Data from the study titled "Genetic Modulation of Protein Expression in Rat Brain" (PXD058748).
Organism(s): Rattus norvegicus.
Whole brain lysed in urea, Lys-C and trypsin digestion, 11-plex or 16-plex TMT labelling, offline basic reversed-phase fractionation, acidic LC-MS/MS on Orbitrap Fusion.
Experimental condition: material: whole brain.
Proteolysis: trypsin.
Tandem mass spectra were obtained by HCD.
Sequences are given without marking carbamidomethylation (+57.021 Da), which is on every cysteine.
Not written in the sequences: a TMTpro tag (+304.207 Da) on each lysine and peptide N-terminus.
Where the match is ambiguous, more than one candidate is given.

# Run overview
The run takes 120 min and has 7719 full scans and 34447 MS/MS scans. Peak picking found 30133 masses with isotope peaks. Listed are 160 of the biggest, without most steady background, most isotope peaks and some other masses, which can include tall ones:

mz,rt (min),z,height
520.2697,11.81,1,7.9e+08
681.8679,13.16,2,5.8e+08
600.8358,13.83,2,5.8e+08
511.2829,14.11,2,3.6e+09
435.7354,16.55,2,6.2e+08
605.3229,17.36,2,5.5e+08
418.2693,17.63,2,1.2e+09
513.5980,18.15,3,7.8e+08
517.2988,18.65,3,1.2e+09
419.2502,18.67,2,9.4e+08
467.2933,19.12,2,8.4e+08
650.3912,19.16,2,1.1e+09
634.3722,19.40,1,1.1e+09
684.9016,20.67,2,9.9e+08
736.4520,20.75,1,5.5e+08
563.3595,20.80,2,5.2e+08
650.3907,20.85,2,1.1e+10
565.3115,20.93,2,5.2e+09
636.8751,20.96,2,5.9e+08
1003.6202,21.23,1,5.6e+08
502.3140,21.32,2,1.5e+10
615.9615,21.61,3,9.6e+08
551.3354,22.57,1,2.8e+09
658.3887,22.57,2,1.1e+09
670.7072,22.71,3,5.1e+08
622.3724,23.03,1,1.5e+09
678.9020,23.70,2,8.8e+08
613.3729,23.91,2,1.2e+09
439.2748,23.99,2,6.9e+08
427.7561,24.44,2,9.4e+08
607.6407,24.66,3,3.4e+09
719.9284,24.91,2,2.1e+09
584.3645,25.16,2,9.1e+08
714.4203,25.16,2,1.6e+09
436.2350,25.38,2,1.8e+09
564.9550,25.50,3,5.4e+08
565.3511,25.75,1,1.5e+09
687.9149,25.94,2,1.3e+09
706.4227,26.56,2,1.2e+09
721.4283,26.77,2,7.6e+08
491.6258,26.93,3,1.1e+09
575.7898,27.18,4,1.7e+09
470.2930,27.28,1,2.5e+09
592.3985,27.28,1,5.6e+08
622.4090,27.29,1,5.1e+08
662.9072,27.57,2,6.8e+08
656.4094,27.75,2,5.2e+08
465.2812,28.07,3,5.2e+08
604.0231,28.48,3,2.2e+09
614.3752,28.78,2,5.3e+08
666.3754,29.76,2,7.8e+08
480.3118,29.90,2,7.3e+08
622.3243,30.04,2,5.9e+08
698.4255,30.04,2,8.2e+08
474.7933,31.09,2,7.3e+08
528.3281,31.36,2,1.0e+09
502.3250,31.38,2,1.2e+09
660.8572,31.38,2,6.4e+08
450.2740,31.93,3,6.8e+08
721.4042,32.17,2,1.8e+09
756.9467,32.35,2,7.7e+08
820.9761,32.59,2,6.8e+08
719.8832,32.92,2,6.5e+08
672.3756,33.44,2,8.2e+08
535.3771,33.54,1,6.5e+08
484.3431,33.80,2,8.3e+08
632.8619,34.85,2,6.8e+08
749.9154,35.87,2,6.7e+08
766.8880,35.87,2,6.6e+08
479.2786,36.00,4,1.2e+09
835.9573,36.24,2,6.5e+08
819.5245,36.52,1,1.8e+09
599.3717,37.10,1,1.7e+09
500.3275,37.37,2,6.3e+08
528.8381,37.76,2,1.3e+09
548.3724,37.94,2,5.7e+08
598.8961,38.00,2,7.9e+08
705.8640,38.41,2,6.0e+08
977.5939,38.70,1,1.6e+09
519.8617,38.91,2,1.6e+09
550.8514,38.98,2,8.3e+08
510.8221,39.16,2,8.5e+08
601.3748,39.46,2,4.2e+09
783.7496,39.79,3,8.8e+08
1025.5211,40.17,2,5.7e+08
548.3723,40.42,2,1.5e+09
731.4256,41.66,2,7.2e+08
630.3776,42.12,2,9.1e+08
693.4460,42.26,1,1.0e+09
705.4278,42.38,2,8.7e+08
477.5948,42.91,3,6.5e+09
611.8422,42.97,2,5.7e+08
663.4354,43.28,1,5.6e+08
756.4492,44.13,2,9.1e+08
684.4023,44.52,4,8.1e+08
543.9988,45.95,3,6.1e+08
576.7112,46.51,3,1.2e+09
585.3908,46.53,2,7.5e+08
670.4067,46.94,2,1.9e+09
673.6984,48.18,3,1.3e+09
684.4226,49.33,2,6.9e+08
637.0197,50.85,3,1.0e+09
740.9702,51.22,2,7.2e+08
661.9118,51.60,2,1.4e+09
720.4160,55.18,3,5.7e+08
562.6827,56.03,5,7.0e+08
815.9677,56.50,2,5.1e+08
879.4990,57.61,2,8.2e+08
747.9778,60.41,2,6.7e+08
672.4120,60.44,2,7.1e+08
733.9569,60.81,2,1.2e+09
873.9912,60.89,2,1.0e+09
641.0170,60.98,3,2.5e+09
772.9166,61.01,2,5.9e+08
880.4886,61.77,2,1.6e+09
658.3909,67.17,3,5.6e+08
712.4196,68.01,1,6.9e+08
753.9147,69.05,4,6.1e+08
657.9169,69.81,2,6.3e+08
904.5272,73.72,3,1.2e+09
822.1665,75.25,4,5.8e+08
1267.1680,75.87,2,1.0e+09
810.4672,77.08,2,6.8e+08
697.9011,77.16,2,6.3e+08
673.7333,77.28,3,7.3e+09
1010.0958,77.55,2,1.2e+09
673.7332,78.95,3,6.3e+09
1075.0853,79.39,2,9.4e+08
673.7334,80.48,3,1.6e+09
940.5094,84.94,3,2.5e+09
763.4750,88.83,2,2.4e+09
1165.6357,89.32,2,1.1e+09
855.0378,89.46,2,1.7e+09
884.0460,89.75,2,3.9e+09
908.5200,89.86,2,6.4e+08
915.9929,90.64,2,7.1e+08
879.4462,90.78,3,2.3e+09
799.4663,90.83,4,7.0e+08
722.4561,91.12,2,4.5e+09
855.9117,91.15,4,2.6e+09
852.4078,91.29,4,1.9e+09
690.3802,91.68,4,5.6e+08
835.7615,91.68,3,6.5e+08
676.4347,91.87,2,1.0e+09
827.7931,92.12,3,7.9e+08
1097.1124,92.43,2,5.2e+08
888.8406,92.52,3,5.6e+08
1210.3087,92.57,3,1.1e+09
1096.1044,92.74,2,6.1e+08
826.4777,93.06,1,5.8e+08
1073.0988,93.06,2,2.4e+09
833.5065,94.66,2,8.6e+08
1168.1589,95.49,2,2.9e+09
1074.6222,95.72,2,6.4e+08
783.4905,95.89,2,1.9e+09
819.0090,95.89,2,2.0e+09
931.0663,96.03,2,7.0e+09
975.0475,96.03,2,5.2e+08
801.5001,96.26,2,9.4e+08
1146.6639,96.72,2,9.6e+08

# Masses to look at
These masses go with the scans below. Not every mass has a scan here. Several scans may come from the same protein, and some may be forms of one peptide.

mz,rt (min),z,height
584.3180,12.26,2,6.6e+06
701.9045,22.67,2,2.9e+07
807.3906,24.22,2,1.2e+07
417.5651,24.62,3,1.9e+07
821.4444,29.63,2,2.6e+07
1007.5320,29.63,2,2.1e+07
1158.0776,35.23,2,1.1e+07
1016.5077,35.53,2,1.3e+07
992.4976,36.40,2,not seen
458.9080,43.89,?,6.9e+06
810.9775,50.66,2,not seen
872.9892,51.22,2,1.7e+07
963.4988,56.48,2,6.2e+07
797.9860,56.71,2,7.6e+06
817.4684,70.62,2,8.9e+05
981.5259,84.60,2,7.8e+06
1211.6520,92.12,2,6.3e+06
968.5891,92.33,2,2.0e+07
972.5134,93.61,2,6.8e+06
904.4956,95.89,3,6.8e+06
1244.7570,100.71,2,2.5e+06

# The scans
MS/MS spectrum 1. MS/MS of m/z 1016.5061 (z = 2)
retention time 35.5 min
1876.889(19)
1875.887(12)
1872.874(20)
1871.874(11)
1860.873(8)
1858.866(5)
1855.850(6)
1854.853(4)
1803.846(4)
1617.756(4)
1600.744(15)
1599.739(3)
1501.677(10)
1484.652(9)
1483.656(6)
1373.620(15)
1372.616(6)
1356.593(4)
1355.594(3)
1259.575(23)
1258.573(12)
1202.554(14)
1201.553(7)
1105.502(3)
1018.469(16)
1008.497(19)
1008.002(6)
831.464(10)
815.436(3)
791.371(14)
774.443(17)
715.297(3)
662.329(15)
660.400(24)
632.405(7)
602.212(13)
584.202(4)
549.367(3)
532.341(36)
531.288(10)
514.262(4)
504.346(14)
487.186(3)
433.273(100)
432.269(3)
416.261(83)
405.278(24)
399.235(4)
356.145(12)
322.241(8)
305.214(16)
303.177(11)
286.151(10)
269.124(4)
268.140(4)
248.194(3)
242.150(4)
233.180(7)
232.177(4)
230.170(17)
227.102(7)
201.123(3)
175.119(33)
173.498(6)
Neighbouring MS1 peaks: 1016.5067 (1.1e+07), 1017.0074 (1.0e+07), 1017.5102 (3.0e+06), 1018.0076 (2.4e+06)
Sequence: QVQNGPSPEEMDIQR
Estimated probability: 0.99
Lower-ranked matches: nothing close
Protein: Ena/VASP-like protein (Evl, O08719)
Matched peaks:
y1 175.12
int. PE 227.10
int. IQ 242.15
int. NGP 269.12
y2-NH3 286.15
y2 303.18
whole tag 305.21
int. PEE 356.15
y3-NH3 399.24
a1 405.28
y3 416.26
b1 433.27
int. PEEM 487.19
a2 504.35
y4-NH3 514.26
y4 531.29
b2 532.34
int. PEEMD 602.21
a3 632.41
b3 660.40
y5 662.33
int. PEEMDI 715.30
b4 774.44
y6 791.37
b5 831.46
precursor-NH3++ 1008.00
y10 1201.55
y11 1258.57
y12-NH3 1355.59
y12-NH3 13C 1356.59
y12 1372.62
y13-NH3 1483.66
y13-NH3 13C 1484.65
y14 1599.74

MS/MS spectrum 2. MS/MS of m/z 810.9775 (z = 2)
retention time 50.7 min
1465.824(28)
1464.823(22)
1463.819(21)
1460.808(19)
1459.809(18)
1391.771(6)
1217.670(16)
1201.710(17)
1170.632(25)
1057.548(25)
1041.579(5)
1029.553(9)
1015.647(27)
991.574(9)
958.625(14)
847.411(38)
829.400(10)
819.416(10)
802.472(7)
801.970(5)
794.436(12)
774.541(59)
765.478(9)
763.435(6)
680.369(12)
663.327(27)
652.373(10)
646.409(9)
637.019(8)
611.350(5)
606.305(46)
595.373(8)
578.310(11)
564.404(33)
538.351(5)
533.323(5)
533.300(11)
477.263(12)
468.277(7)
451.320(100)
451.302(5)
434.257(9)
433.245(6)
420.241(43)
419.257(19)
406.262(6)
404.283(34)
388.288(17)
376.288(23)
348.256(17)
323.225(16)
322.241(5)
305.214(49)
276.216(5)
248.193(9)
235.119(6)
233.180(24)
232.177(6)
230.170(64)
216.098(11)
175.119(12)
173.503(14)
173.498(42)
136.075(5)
Sequence: DGEGPSPLLK
Estimated probability: 0.99
Lower-ranked matches: nothing close
Protein: 5-aminolevulinate synthase, non-specific, mitochondrial (Alas1, P13195)
Matched peaks:
whole tag 305.21
b1 420.24
y1 451.32
b2 477.26
y2 564.40
a3 578.31
b3 606.31
b4 663.33
y4 774.54
precursor-H2O++ 801.97
precursor-H2O++ 13C 802.47
a6 819.42
b6-H2O 829.40
b6 847.41
y6 958.63
y7 1015.65
a8 1029.55
b8 1057.55
b9 1170.63
y9 1201.71

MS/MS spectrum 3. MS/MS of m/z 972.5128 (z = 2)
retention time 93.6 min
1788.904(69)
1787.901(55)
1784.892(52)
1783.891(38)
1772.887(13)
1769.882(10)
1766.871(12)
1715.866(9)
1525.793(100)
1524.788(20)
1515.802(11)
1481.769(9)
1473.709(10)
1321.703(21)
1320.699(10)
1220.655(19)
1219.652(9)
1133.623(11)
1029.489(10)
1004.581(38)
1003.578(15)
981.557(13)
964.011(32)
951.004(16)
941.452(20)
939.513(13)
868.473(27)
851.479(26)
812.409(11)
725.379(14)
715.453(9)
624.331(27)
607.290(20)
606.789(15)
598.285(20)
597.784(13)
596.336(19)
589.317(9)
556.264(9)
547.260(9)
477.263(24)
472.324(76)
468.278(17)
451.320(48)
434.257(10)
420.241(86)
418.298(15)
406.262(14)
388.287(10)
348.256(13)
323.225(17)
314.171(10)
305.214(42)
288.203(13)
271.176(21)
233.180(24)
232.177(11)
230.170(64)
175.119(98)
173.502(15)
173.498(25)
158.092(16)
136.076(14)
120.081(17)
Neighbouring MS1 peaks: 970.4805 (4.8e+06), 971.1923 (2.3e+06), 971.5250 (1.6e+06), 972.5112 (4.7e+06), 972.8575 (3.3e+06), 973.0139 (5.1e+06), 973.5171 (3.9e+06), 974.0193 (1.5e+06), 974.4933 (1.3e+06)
Sequence: DGFTSESTTLEALLR
Estimated probability: 0.99
Lower-ranked matches: nothing close
Protein: Double PHD fingers 3 (Dpf3, D3Z9E7)
Matched peaks:
Imm-F 120.08
y1-NH3 158.09
y1 175.12
y2-NH3 271.18
y2 288.20
whole tag 305.21
int. LEA 314.17
b1 420.24
y4 472.32
b2 477.26
a3 596.34
b3 624.33
b4 725.38
b5 812.41
b6 941.45
precursor-NH3++ 964.01
y9 1003.58
y11 1219.65
y12 1320.70
y14 1524.79

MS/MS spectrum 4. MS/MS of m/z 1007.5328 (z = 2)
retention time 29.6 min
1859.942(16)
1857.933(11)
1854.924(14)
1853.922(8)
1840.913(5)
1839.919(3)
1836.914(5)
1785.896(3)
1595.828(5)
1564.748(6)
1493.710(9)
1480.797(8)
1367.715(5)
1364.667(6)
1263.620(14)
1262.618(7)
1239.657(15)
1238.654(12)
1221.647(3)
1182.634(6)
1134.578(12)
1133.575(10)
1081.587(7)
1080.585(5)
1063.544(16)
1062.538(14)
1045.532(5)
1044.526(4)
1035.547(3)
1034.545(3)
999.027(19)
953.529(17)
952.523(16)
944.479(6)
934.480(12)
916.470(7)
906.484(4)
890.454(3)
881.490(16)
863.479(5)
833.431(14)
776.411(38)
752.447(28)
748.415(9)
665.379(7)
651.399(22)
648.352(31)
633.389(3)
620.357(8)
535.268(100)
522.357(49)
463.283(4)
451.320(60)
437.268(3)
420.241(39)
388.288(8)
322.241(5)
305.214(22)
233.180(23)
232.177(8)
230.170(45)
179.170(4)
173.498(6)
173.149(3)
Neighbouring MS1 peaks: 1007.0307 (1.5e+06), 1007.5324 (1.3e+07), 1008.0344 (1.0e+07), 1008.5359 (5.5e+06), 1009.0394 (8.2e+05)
Sequence: DDLQGTQAETEAK
Estimated probability: 0.99
Lower-ranked matches: nothing close
Protein: Sarcolemmal membrane-associated protein (Slmap, P0C219)
Matched peaks:
whole tag 305.21
b1 420.24
y1 451.32
y2 522.36
b2 535.27
a3 620.36
y3-H2O 633.39
b3 648.35
y3 651.40
a4 748.42
y4 752.45
b4 776.41
b5 833.43
y5-H2O 863.48
y5 881.49
a6 906.48
b6-H2O 916.47
b6 934.48
y6 952.52
y6 13C 953.53
precursor-NH3++ 999.03
a7 1034.55
a7 13C 1035.55
b7-H2O 1044.53
b7-H2O 13C 1045.53
b7 1062.54
b7 13C 1063.54
y7 1080.59
b8 1133.58
b8 13C 1134.58
y9 1238.65
y9 13C 1239.66
b9 1262.62

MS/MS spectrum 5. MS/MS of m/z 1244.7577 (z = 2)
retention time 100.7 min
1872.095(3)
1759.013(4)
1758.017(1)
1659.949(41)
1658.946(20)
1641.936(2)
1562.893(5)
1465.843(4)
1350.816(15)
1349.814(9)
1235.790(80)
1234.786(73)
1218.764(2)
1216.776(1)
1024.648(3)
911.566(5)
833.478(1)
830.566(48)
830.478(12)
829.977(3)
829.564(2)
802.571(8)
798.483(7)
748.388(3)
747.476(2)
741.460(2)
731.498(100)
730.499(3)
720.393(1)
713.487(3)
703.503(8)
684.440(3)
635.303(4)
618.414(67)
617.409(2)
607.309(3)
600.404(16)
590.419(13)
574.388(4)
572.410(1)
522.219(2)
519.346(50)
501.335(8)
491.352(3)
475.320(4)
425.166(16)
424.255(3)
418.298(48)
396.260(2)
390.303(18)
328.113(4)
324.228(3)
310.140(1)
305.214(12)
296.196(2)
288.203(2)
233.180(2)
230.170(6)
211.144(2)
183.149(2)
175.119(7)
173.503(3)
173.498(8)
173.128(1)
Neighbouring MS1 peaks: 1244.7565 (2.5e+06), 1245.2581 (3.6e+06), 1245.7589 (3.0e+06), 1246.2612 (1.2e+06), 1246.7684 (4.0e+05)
Sequence: LTVLVPPDDPIILGGPVISLR
Estimated probability: 0.99
Lower-ranked matches: nothing close
Protein: Kirre like nephrin family adhesion molecule 3 (Kirrel3, A0A8I5ZQV3)
Matched peaks:
y1 175.12
int. PI-CO 183.15
int. PI 211.14
y2 288.20
whole tag 305.21
int. PPD 310.14
int. PII 324.23
int. PDD 328.11
a1 390.30
b1 418.30
int. PPDD 425.17
a2 491.35
b2-H2O 501.34
b2 519.35
int. PPDDP 522.22
a3 590.42
b3-H2O 600.40
b3 618.41
int. PPDDPI 635.30
y6 684.44
a4 703.50
b4-H2O 713.49
b4 731.50
y7 741.46
y8 798.48
a5 802.57
y16++ 829.98
b5 830.57
y9 911.57
y10 1024.65
y12-H2O 1216.78
y12 1234.79
y12 13C 1235.79
y13 1349.81
y13 13C 1350.82
y16 1658.95
y17 1758.02

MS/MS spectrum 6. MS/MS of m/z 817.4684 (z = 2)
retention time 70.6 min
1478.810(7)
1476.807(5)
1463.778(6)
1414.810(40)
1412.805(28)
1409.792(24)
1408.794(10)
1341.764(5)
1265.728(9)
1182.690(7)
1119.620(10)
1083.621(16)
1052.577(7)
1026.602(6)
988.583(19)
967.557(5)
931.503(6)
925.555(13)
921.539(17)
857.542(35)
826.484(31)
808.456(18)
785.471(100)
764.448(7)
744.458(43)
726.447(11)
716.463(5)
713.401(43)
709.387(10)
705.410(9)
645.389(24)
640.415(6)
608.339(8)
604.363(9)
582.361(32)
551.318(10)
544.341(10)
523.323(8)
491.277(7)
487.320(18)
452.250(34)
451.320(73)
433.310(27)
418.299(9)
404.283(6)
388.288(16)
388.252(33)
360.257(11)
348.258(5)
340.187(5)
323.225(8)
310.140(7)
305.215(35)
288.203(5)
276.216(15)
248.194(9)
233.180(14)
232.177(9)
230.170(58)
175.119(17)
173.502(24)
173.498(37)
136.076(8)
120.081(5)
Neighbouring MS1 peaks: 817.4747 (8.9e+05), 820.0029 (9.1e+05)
Sequence: M[Oxidation]VGTVIMMK
Estimated probability: 0.99
Lower-ranked matches: nothing close
Protein: Visinin-like protein 1 (Vsnl1, P62762)
Matched peaks:
whole tag 305.22
y1-H2O 433.31
y1 451.32
b1 452.25
b2-CH4SO 487.32
a2 523.32
b3-CH4SO 544.34
b2 551.32
y2 582.36
b3 608.34
b4-CH4SO 645.39
b4 709.39
y3 713.40
b5-CH4SO 744.46
precursor-CH4SO++ 785.47
b5 808.46
y4 826.48
b6-CH4SO 857.54
b6 921.54
y5 925.56
b7-CH4SO 988.58
y6 1026.60
b7 1052.58
y7 1083.62
b8-CH4SO 1119.62
y8 1182.69

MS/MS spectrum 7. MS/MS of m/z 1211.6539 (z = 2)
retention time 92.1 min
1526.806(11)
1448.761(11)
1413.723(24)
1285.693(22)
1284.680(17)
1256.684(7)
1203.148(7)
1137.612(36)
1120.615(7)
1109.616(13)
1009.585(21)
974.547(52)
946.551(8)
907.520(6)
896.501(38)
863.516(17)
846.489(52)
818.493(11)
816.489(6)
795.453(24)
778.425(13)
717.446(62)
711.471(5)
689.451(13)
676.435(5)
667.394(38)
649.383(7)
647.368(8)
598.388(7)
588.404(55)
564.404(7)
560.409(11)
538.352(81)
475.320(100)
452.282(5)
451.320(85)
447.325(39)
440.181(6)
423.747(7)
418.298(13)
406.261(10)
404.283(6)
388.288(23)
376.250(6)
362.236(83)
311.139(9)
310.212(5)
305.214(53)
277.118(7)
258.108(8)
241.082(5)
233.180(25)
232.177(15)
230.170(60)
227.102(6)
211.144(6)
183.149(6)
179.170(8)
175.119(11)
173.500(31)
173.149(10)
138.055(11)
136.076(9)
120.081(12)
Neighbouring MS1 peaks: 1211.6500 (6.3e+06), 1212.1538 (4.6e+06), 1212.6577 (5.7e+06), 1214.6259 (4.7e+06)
Sequence: GILEEQYFELTQESK
Estimated probability: 0.99
Lower-ranked matches: nothing close
Protein: Rho-associated protein kinase (Rock1, D4A5S0)
Matched peaks:
Imm-F 120.08
Imm-Y 136.08
int. EQ 258.11
int. FE 277.12
whole tag 305.21
int. YF 311.14
b1 362.24
int. YFE 440.18
a2 447.33
y1 451.32
b2 475.32
y2 538.35
a3 560.41
b3 588.40
y3-H2O 649.38
y3 667.39
a4 689.45
b4 717.45
y4-NH3 778.43
y4 795.45
a5 818.49
b5 846.49
y5 896.50
a6 946.55
b6 974.55
y6 1009.59
a7 1109.62
y7-H2O 1120.62
b7 1137.61
precursor-NH3++ 1203.15
a8 1256.68
b8 1284.68
y8 1285.69
b9 1413.72
y9 1448.76
b10 1526.81

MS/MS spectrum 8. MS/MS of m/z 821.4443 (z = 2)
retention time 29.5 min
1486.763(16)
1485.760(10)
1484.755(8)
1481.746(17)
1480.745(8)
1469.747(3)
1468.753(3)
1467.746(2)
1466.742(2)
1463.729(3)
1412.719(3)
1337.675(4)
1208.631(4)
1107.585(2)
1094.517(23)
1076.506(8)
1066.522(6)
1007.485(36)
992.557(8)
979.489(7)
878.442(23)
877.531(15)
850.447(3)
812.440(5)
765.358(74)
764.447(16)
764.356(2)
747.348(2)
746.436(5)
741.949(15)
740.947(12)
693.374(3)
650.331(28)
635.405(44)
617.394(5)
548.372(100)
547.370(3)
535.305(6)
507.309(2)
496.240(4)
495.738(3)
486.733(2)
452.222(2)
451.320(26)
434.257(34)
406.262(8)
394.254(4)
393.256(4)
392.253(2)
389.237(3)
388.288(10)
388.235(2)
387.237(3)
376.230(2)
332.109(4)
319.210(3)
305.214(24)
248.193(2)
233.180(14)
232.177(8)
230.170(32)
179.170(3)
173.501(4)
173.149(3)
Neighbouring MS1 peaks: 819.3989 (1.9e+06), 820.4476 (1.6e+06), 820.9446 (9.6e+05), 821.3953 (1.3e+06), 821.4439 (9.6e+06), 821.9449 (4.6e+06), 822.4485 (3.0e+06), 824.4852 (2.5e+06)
Sequence: ETDDIESPK
Estimated probability: 0.99
Lower-ranked matches: nothing close
Protein: LIM and calponin homology domains 1 (Limch1, A0A8I5XVC5)
Matched peaks:
whole tag 305.21
int. TDD 332.11
a1 406.26
b1 434.26
y1 451.32
a2 507.31
b2 535.31
y2 548.37
y3-H2O 617.39
y3 635.41
b3 650.33
y4-H2O 746.44
b4-H2O 747.35
y4 764.45
b4 765.36
precursor-H2O++ 812.44
a5 850.45
y5 877.53
b5 878.44
a6 979.49
y6 992.56
b6 1007.49
a7 1066.52
b7-H2O 1076.51
b7 1094.52
y7 1107.59
y8 1208.63

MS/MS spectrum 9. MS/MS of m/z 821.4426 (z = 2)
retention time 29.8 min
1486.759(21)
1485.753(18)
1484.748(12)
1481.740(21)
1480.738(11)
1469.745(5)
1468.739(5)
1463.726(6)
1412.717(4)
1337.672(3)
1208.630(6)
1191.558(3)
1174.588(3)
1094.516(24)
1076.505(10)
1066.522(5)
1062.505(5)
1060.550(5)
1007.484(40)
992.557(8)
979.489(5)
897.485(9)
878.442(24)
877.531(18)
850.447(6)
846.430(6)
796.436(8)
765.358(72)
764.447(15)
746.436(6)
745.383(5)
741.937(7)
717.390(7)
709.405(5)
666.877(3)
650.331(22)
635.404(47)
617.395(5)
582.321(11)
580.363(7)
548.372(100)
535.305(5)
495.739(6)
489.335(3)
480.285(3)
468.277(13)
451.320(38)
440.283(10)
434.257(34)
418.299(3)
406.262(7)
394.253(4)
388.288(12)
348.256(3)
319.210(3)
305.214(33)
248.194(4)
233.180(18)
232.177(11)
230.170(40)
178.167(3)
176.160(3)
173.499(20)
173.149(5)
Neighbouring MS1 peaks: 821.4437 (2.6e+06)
The same precursor as scan 8 and at about the same time. The peaks in common include that scan's b7, y1, y2, y3, y4, y5, y6 and y8.
Sequence: ETDDIESPK
Estimated probability: 0.99
Lower-ranked matches: nothing close
Protein: LIM and calponin homology domains 1 (Limch1, A0A8I5XVC5)
Matched peaks:
whole tag 305.21
a1 406.26
b1 434.26
y1 451.32
b2 535.31
y2 548.37
y3-H2O 617.40
y3 635.40
b3 650.33
y4-H2O 746.44
y4 764.45
b4 765.36
a5 850.45
y5 877.53
b5 878.44
a6 979.49
y6 992.56
b6 1007.48
a7 1066.52
b7-H2O 1076.51
b7 1094.52
y8 1208.63

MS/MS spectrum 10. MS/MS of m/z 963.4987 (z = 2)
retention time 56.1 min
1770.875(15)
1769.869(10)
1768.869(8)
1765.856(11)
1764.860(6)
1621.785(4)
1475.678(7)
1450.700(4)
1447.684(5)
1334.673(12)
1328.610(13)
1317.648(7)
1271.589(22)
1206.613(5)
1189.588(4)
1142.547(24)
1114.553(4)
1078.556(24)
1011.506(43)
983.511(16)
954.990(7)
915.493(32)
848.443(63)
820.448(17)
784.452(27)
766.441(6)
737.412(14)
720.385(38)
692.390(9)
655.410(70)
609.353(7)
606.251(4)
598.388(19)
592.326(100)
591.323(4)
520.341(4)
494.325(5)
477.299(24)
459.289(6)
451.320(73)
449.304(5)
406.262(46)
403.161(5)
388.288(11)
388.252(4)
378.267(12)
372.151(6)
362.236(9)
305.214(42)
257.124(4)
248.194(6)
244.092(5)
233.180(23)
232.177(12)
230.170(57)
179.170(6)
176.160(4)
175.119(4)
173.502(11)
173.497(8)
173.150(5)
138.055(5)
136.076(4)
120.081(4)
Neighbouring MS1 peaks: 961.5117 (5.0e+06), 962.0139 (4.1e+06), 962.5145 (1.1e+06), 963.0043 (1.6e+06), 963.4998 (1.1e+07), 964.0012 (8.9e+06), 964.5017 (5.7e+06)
Sequence: TADQQYMEGFK
Estimated probability: 0.99
Lower-ranked matches: nothing close
Protein: Hsp90 co-chaperone Cdc37 (Cdc37, Q63692)
Matched peaks:
Imm-F 120.08
Imm-Y 136.08
int. DQ 244.09
int. QQ 257.12
whole tag 305.21
int. DQQ 372.15
a1 378.27
b1 406.26
a2 449.30
y1 451.32
b2-H2O 459.29
b2 477.30
b3 592.33
y2 598.39
y3 655.41
a4 692.39
b4 720.39
y4-H2O 766.44
y4 784.45
a5 820.45
b5 848.44
y5 915.49
precursor-NH3++ 954.99
a6 983.51
b6 1011.51
y6 1078.56
a7 1114.55
b7 1142.55
y7-NH3 1189.59
y7 1206.61
b8 1271.59
y8-NH3 1317.65
b9 1328.61
y8 1334.67
a10 1447.68
b10 1475.68

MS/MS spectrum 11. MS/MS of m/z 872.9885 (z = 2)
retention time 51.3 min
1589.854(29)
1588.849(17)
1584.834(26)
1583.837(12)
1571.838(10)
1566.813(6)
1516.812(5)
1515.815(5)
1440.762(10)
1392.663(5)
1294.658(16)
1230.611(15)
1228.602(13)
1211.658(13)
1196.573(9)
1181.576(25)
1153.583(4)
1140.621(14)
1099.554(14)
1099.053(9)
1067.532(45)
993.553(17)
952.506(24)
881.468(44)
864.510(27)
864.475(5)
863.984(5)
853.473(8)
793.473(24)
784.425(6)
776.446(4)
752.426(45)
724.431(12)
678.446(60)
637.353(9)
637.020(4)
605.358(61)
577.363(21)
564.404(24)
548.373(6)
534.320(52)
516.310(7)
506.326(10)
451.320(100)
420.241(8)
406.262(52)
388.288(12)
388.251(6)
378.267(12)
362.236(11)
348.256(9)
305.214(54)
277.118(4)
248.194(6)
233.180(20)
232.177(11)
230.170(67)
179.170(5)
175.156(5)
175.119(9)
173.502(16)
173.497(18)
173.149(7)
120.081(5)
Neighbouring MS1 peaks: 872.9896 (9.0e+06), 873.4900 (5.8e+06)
Sequence: TQAFEADNLK
Estimated probability: 0.99
Lower-ranked matches: nothing close
Protein: Rho-associated protein kinase (Rock1, D4A5S0)
Matched peaks:
Imm-F 120.08
int. FE 277.12
whole tag 305.21
a1 378.27
b1 406.26
y1 451.32
a2 506.33
b2-H2O 516.31
b2 534.32
y2 564.40
a3 577.36
b3 605.36
y3 678.45
a4 724.43
b4 752.43
y4-NH3 776.45
y4 793.47
a5 853.47
precursor-H2O++ 863.98
precursor-NH3++ 864.48
y5 864.51
b5 881.47
b6 952.51
y6 993.55
b7 1067.53
y7 1140.62
a8 1153.58
b8 1181.58
y8 1211.66
b9 1294.66

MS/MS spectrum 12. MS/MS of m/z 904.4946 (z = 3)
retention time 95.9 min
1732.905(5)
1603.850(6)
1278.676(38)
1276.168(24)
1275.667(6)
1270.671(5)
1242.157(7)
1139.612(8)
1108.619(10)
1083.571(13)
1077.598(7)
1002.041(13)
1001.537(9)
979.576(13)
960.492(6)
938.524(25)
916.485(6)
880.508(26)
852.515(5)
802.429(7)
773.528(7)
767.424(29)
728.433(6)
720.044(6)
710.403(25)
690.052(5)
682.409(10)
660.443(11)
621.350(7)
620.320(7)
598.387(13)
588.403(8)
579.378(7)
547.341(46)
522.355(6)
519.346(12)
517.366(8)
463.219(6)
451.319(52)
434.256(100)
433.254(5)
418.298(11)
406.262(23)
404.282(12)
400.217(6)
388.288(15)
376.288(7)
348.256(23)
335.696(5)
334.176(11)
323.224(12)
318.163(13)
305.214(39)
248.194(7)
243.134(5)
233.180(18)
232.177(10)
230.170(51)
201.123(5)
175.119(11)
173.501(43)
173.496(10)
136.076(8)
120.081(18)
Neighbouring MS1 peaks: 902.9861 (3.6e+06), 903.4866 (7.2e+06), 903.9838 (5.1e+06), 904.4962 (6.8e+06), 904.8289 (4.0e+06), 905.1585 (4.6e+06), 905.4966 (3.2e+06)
Sequence: EIYGLVETFNFRPNEFK
Estimated probability: 0.99
Lower-ranked matches: nothing close
Protein: ATP synthase mitochondrial F1 complex assembly factor 1 (Predicted), isoform CRA_a (Atpaf1, A6JZ48)
Matched peaks:
Imm-F 120.08
Imm-Y 136.08
whole tag 305.21
int. IYG 334.18
a1 406.26
b1 434.26
y1 451.32
a2 519.35
b2 547.34
y2 598.39
y7++ 621.35
a3 682.41
b3 710.40
b4 767.42
y10++ 802.43
a5 852.52
b5 880.51
y12++ 916.49
y5 938.52
b6 979.58
y14++ 1001.54
y14++ 13C 1002.04
y6-NH3 1077.60
b7 1108.62
y16++ 1139.61
y10 1603.85
y11 1732.91

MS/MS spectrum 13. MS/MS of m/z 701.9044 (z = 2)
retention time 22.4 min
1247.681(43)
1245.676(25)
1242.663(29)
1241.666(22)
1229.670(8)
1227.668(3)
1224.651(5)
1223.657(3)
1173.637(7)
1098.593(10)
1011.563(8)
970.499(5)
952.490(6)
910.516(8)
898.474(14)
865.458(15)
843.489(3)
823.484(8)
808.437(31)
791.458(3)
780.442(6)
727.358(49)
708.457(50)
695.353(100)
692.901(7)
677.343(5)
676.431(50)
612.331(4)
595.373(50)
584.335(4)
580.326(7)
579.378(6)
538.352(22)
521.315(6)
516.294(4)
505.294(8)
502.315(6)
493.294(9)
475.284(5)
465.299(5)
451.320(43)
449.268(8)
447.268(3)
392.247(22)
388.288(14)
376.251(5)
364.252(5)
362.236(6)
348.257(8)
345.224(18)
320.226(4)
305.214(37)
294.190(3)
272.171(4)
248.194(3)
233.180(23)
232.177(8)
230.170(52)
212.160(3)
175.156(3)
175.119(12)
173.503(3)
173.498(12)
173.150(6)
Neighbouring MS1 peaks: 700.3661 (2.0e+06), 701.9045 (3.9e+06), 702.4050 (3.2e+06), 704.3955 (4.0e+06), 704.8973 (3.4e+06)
Sequence: STSDIGSK
Estimated probability: 0.99
Lower-ranked matches: nothing close
Protein: RIKEN cDNA D430041D05 gene like (G2, A0A8I6GJS5)
Matched peaks:
whole tag 305.21
a1 364.25
b1 392.25
y1 451.32
a2 465.30
b2-H2O 475.28
b2 493.29
y2 538.35
b3 580.33
y3 595.37
b4-H2O 677.34
precursor-H2O++ 692.90
b4 695.35
y4 708.46
a5 780.44
b5 808.44
y5 823.48
b6 865.46
y6 910.52
b7 952.49
y7 1011.56

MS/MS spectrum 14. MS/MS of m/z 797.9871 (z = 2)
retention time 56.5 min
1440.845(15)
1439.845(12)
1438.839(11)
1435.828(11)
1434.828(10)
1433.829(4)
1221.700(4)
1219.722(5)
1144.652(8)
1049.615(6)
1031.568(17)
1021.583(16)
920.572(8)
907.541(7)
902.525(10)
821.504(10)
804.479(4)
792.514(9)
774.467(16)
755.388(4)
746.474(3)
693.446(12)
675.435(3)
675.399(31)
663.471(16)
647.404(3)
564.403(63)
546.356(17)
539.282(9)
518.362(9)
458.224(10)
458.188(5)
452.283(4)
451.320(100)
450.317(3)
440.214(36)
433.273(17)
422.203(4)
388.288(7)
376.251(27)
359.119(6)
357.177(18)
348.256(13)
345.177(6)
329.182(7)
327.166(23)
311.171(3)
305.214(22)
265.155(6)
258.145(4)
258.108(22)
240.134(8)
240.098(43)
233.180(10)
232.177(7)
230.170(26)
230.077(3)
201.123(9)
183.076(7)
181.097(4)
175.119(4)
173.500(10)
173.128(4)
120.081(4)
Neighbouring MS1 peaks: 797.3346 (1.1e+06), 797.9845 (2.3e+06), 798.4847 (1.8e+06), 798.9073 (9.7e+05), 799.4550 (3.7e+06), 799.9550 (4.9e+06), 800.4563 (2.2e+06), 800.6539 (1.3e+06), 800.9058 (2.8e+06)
Sequence: AGIEVQEIK
Estimated probability: 0.99
Lower-ranked matches: nothing close
Protein: Peptidylglycine alpha-amidating monooxygenase (Pam, P14925)
Matched peaks:
int. QE-H2O 240.10
int. QE 258.11
whole tag 305.21
a1 348.26
int. EVQ 357.18
b1 376.25
b2 433.27
y1 451.32
a3 518.36
b3 546.36
y2 564.40
a4 647.40
b4 675.40
y3-H2O 675.44
y3 693.45
a5 746.47
b5 774.47
y4-NH3 804.48
y4 821.50
b6 902.53
y5 920.57
b7 1031.57
y6 1049.62
b8 1144.65
y8 1219.72

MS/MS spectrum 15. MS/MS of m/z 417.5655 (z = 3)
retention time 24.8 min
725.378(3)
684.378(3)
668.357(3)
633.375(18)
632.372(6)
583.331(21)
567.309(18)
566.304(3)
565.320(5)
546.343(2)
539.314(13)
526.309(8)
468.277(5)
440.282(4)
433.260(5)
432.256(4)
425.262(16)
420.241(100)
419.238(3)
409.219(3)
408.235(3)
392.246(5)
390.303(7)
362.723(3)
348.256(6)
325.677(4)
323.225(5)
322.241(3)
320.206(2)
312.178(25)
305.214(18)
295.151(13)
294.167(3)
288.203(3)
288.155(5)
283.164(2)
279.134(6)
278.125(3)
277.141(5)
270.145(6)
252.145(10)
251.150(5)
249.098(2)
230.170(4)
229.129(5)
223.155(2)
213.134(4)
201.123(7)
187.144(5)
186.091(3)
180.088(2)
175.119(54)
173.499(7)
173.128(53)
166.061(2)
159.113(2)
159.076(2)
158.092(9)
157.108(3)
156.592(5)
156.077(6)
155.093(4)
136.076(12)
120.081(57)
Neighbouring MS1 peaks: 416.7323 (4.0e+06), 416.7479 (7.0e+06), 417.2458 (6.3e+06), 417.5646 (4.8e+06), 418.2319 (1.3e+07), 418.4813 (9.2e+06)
Sequence: DFTGTIHR
Estimated probability: 0.99
Lower-ranked matches: nothing close
Protein: Potassium voltage-gated channel subfamily A member 1 (Kcna1, P10499)
Matched peaks:
Imm-F 120.08
y2++ 156.59
y1-H2O 157.11
y1-NH3 158.09
int. TG 159.08
y1 175.12
y3++ 213.13
int. IH-CO 223.16
int. IH 251.15
y5-H2O++ 283.16
y2-H2O 294.17
y2-NH3 295.15
whole tag 305.21
y2 312.18
a1 392.25
y3-NH3 408.24
int. GTIH 409.22
b1 420.24
y3 425.26
y4 526.31
a2 539.31
y5-H2O 565.32
y5-NH3 566.30
b2 567.31
y5 583.33
b3 668.36
y6 684.38
b4 725.38

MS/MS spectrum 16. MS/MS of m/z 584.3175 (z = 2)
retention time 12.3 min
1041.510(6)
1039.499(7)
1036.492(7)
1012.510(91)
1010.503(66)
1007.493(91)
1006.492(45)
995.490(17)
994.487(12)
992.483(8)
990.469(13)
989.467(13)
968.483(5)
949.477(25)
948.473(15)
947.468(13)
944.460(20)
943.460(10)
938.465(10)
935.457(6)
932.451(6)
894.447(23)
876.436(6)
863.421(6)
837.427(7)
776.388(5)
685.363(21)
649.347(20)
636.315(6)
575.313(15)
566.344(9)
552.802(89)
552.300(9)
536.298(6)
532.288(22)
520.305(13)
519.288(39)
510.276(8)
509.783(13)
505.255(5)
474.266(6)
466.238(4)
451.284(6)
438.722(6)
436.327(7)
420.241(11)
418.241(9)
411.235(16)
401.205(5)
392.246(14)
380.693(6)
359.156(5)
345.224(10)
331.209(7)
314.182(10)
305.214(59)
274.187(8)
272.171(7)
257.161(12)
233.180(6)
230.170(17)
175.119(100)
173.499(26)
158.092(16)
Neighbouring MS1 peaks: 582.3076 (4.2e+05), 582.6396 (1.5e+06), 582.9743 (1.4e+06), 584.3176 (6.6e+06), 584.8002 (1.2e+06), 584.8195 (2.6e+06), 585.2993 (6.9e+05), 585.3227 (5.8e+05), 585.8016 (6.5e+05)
Sequence: SQETSGVR
Estimated probability: 0.99
Lower-ranked matches: nothing close
Protein: Utrophin (Utrn, G3V7L1)
Matched peaks:
y1-NH3 158.09
y1 175.12
y2-NH3 257.16
y2 274.19
whole tag 305.21
y3-NH3 314.18
y3 331.21
int. QET 359.16
b1 392.25
y4 418.24
y5 519.29
b2 520.31
precursor-H2O++ 575.31
b3 649.35
y7 776.39
b5 837.43
b6-H2O 876.44
b6 894.45

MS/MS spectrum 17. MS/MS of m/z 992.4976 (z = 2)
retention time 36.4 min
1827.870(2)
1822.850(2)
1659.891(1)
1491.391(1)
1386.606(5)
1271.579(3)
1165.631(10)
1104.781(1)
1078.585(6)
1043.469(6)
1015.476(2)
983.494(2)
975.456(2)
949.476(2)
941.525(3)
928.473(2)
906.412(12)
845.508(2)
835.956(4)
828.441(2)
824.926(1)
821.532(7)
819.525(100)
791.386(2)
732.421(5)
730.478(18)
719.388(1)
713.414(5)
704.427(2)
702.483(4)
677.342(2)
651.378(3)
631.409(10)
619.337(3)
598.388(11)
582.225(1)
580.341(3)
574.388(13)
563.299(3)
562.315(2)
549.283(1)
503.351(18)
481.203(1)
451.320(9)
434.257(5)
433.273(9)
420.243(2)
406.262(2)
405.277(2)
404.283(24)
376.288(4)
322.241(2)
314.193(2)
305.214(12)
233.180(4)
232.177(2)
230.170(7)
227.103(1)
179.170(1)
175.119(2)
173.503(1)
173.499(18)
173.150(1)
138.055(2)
Sequence: EENNDHLDDFK
Estimated probability: 0.99
Lower-ranked matches: nothing close
Protein: Ubiquitin carboxyl-terminal hydrolase 8 (Usp8, D3ZN39)
Matched peaks:
whole tag 305.21
a1 406.26
b1 434.26
y1 451.32
b2 563.30
y2 598.39
b3 677.34
y3 713.41
b4 791.39
y4 828.44
b5 906.41
y5 941.53
precursor-H2O++ 983.49
a6 1015.48
b6 1043.47
y6 1078.59
b8 1271.58
b9 1386.61

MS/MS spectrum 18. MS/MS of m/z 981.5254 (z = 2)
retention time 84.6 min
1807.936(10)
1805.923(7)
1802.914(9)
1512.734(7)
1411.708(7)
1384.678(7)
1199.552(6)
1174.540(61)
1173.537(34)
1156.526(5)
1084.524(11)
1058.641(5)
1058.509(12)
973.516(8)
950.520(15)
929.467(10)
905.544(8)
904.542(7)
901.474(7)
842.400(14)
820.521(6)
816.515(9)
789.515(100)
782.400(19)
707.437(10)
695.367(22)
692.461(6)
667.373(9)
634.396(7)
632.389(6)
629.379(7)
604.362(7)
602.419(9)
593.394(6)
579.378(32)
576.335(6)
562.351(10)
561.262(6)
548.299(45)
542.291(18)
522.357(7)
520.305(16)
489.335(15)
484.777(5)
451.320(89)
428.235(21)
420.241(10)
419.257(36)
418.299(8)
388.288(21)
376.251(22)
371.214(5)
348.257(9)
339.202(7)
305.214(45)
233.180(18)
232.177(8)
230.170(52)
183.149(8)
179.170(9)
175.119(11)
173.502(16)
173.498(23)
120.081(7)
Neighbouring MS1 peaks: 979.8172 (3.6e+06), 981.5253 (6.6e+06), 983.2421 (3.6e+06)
Sequence: NEFSFEDPLQK
Estimated probability: 0.99
Lower-ranked matches: nothing close
Protein: cGMP-specific 3',5'-cyclic phosphodiesterase (Pde5a, O54735)
Matched peaks:
Imm-F 120.08
whole tag 305.21
int. PLQ 339.20
b1 419.26
y1 451.32
a2 520.31
b2 548.30
y2-NH3 562.35
y2 579.38
a3 667.37
y3 692.46
b3 695.37
b4 782.40
y4 789.52
a5 901.47
y5 904.54
y5 13C 905.54
b5 929.47
b6 1058.51
b7 1173.54

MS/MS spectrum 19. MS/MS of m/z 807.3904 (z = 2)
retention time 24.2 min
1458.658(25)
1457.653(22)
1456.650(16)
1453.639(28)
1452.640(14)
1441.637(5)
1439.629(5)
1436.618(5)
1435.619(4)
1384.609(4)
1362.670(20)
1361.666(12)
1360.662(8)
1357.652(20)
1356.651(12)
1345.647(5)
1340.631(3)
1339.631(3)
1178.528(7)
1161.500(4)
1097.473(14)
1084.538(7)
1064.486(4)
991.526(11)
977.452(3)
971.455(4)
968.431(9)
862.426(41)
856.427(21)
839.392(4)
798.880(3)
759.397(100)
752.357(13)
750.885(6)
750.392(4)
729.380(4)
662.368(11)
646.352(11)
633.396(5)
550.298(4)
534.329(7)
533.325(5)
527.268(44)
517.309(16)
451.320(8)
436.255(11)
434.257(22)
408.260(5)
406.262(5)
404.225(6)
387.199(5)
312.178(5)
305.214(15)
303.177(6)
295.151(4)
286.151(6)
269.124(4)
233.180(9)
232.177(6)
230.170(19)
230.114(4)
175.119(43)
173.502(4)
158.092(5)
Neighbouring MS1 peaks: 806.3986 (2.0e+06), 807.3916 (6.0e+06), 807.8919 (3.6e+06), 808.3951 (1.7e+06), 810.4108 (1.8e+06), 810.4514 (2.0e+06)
Sequence: MNSDSEELTQR
Estimated probability: 0.99
Lower-ranked matches: nothing close
Protein: Utrophin (Utrn, G3V7L1)
Matched peaks:
y1-NH3 158.09
y1 175.12
y2-NH3 286.15
y2 303.18
whole tag 305.21
y3-NH3 387.20
y3 404.23
a1 408.26
b1 436.26
y4 517.31
b2 550.30
y5 646.35
b4 752.36
precursor-NH3++ 798.88
b5 839.39
y7 862.43
b6 968.43
y8 977.45
y9 1064.49
b7 1097.47
y10-NH3 1161.50
y10 1178.53

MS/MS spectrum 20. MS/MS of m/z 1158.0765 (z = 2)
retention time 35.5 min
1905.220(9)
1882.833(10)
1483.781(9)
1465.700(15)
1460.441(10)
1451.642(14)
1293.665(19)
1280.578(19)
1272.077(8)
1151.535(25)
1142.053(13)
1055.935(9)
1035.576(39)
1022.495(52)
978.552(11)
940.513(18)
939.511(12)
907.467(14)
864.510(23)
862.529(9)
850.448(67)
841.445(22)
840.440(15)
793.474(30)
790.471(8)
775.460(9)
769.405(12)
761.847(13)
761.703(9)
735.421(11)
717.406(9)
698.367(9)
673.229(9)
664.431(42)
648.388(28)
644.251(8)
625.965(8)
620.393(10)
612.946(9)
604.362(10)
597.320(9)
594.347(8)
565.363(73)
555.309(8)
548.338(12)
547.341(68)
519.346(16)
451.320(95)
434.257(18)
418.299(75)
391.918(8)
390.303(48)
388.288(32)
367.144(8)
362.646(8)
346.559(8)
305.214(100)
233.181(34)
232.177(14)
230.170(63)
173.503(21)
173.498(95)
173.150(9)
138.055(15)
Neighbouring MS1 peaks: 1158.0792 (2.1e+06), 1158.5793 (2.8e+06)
Sequence: LETSDGDEEGNAEVNK
Estimated probability: 0.99
Lower-ranked matches: nothing close
Protein: Transient receptor potential cation channel subfamily V member 2 (Trpv2, Q9WUD2)
Matched peaks:
whole tag 305.21
a1 390.30
b1 418.30
y1 451.32
a2 519.35
b2 547.34
y2-NH3 548.34
y2 565.36
a3 620.39
b3 648.39
y3 664.43
b4-H2O 717.41
b4 735.42
y4-H2O 775.46
y4 793.47
b5 850.45
y5 864.51
b6 907.47
y6 978.55
b7 1022.50
y7 1035.58
b8 1151.54
b9 1280.58
y9 1293.67
b11 1451.64
y11 1465.70

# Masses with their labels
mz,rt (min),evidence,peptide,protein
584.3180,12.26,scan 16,SQETSGVR,Utrn
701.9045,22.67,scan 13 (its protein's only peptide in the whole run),STSDIGSK,RIKEN cDNA D430041D05 gene like (A0A8I6GJS5) (rests on one peptide)
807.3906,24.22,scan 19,MNSDSEELTQR,Utrn
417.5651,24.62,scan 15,DFTGTIHR,Kcna1
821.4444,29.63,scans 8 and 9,ETDDIESPK,Limch1
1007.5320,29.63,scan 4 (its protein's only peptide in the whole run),DDLQGTQAETEAK,Slmap (rests on one peptide)
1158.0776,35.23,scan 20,LETSDGDEEGNAEVNK,Trpv2
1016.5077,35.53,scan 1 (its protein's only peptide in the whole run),QVQNGPSPEEMDIQR,Evl (rests on one peptide)
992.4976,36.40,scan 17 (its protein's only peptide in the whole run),EENNDHLDDFK,Usp8 (rests on one peptide)
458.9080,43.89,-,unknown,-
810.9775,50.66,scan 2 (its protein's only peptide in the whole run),DGEGPSPLLK,Alas1 (rests on one peptide)
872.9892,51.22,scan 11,TQAFEADNLK,Rock1
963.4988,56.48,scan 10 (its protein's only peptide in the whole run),TADQQYMEGFK,Cdc37 (rests on one peptide)
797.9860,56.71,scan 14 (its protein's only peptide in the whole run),AGIEVQEIK,Pam (rests on one peptide)
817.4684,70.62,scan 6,M[Oxidation]VGTVIMMK,Vsnl1
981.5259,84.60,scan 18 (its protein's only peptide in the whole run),NEFSFEDPLQK,Pde5a (rests on one peptide)
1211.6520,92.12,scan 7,GILEEQYFELTQESK,Rock1
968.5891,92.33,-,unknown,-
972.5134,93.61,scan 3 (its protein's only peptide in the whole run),DGFTSESTTLEALLR,Dpf3 (rests on one peptide)
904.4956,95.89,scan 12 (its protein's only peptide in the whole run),EIYGLVETFNFRPNEFK,Atpaf1 (rests on one peptide)
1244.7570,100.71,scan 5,LTVLVPPDDPIILGGPVISLR,Kirrel3

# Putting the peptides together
- Scans 7 and 11: 2 peptides of Rho-associated protein kinase (Rock1, D4A5S0). These scans cover residues 792-801 and 907-921 of its 1354 residues.
- Scans 16 and 19: 2 peptides of Utrophin (Utrn, G3V7L1). These scans cover residues 610-620 and 721-728 of its 3419 residues.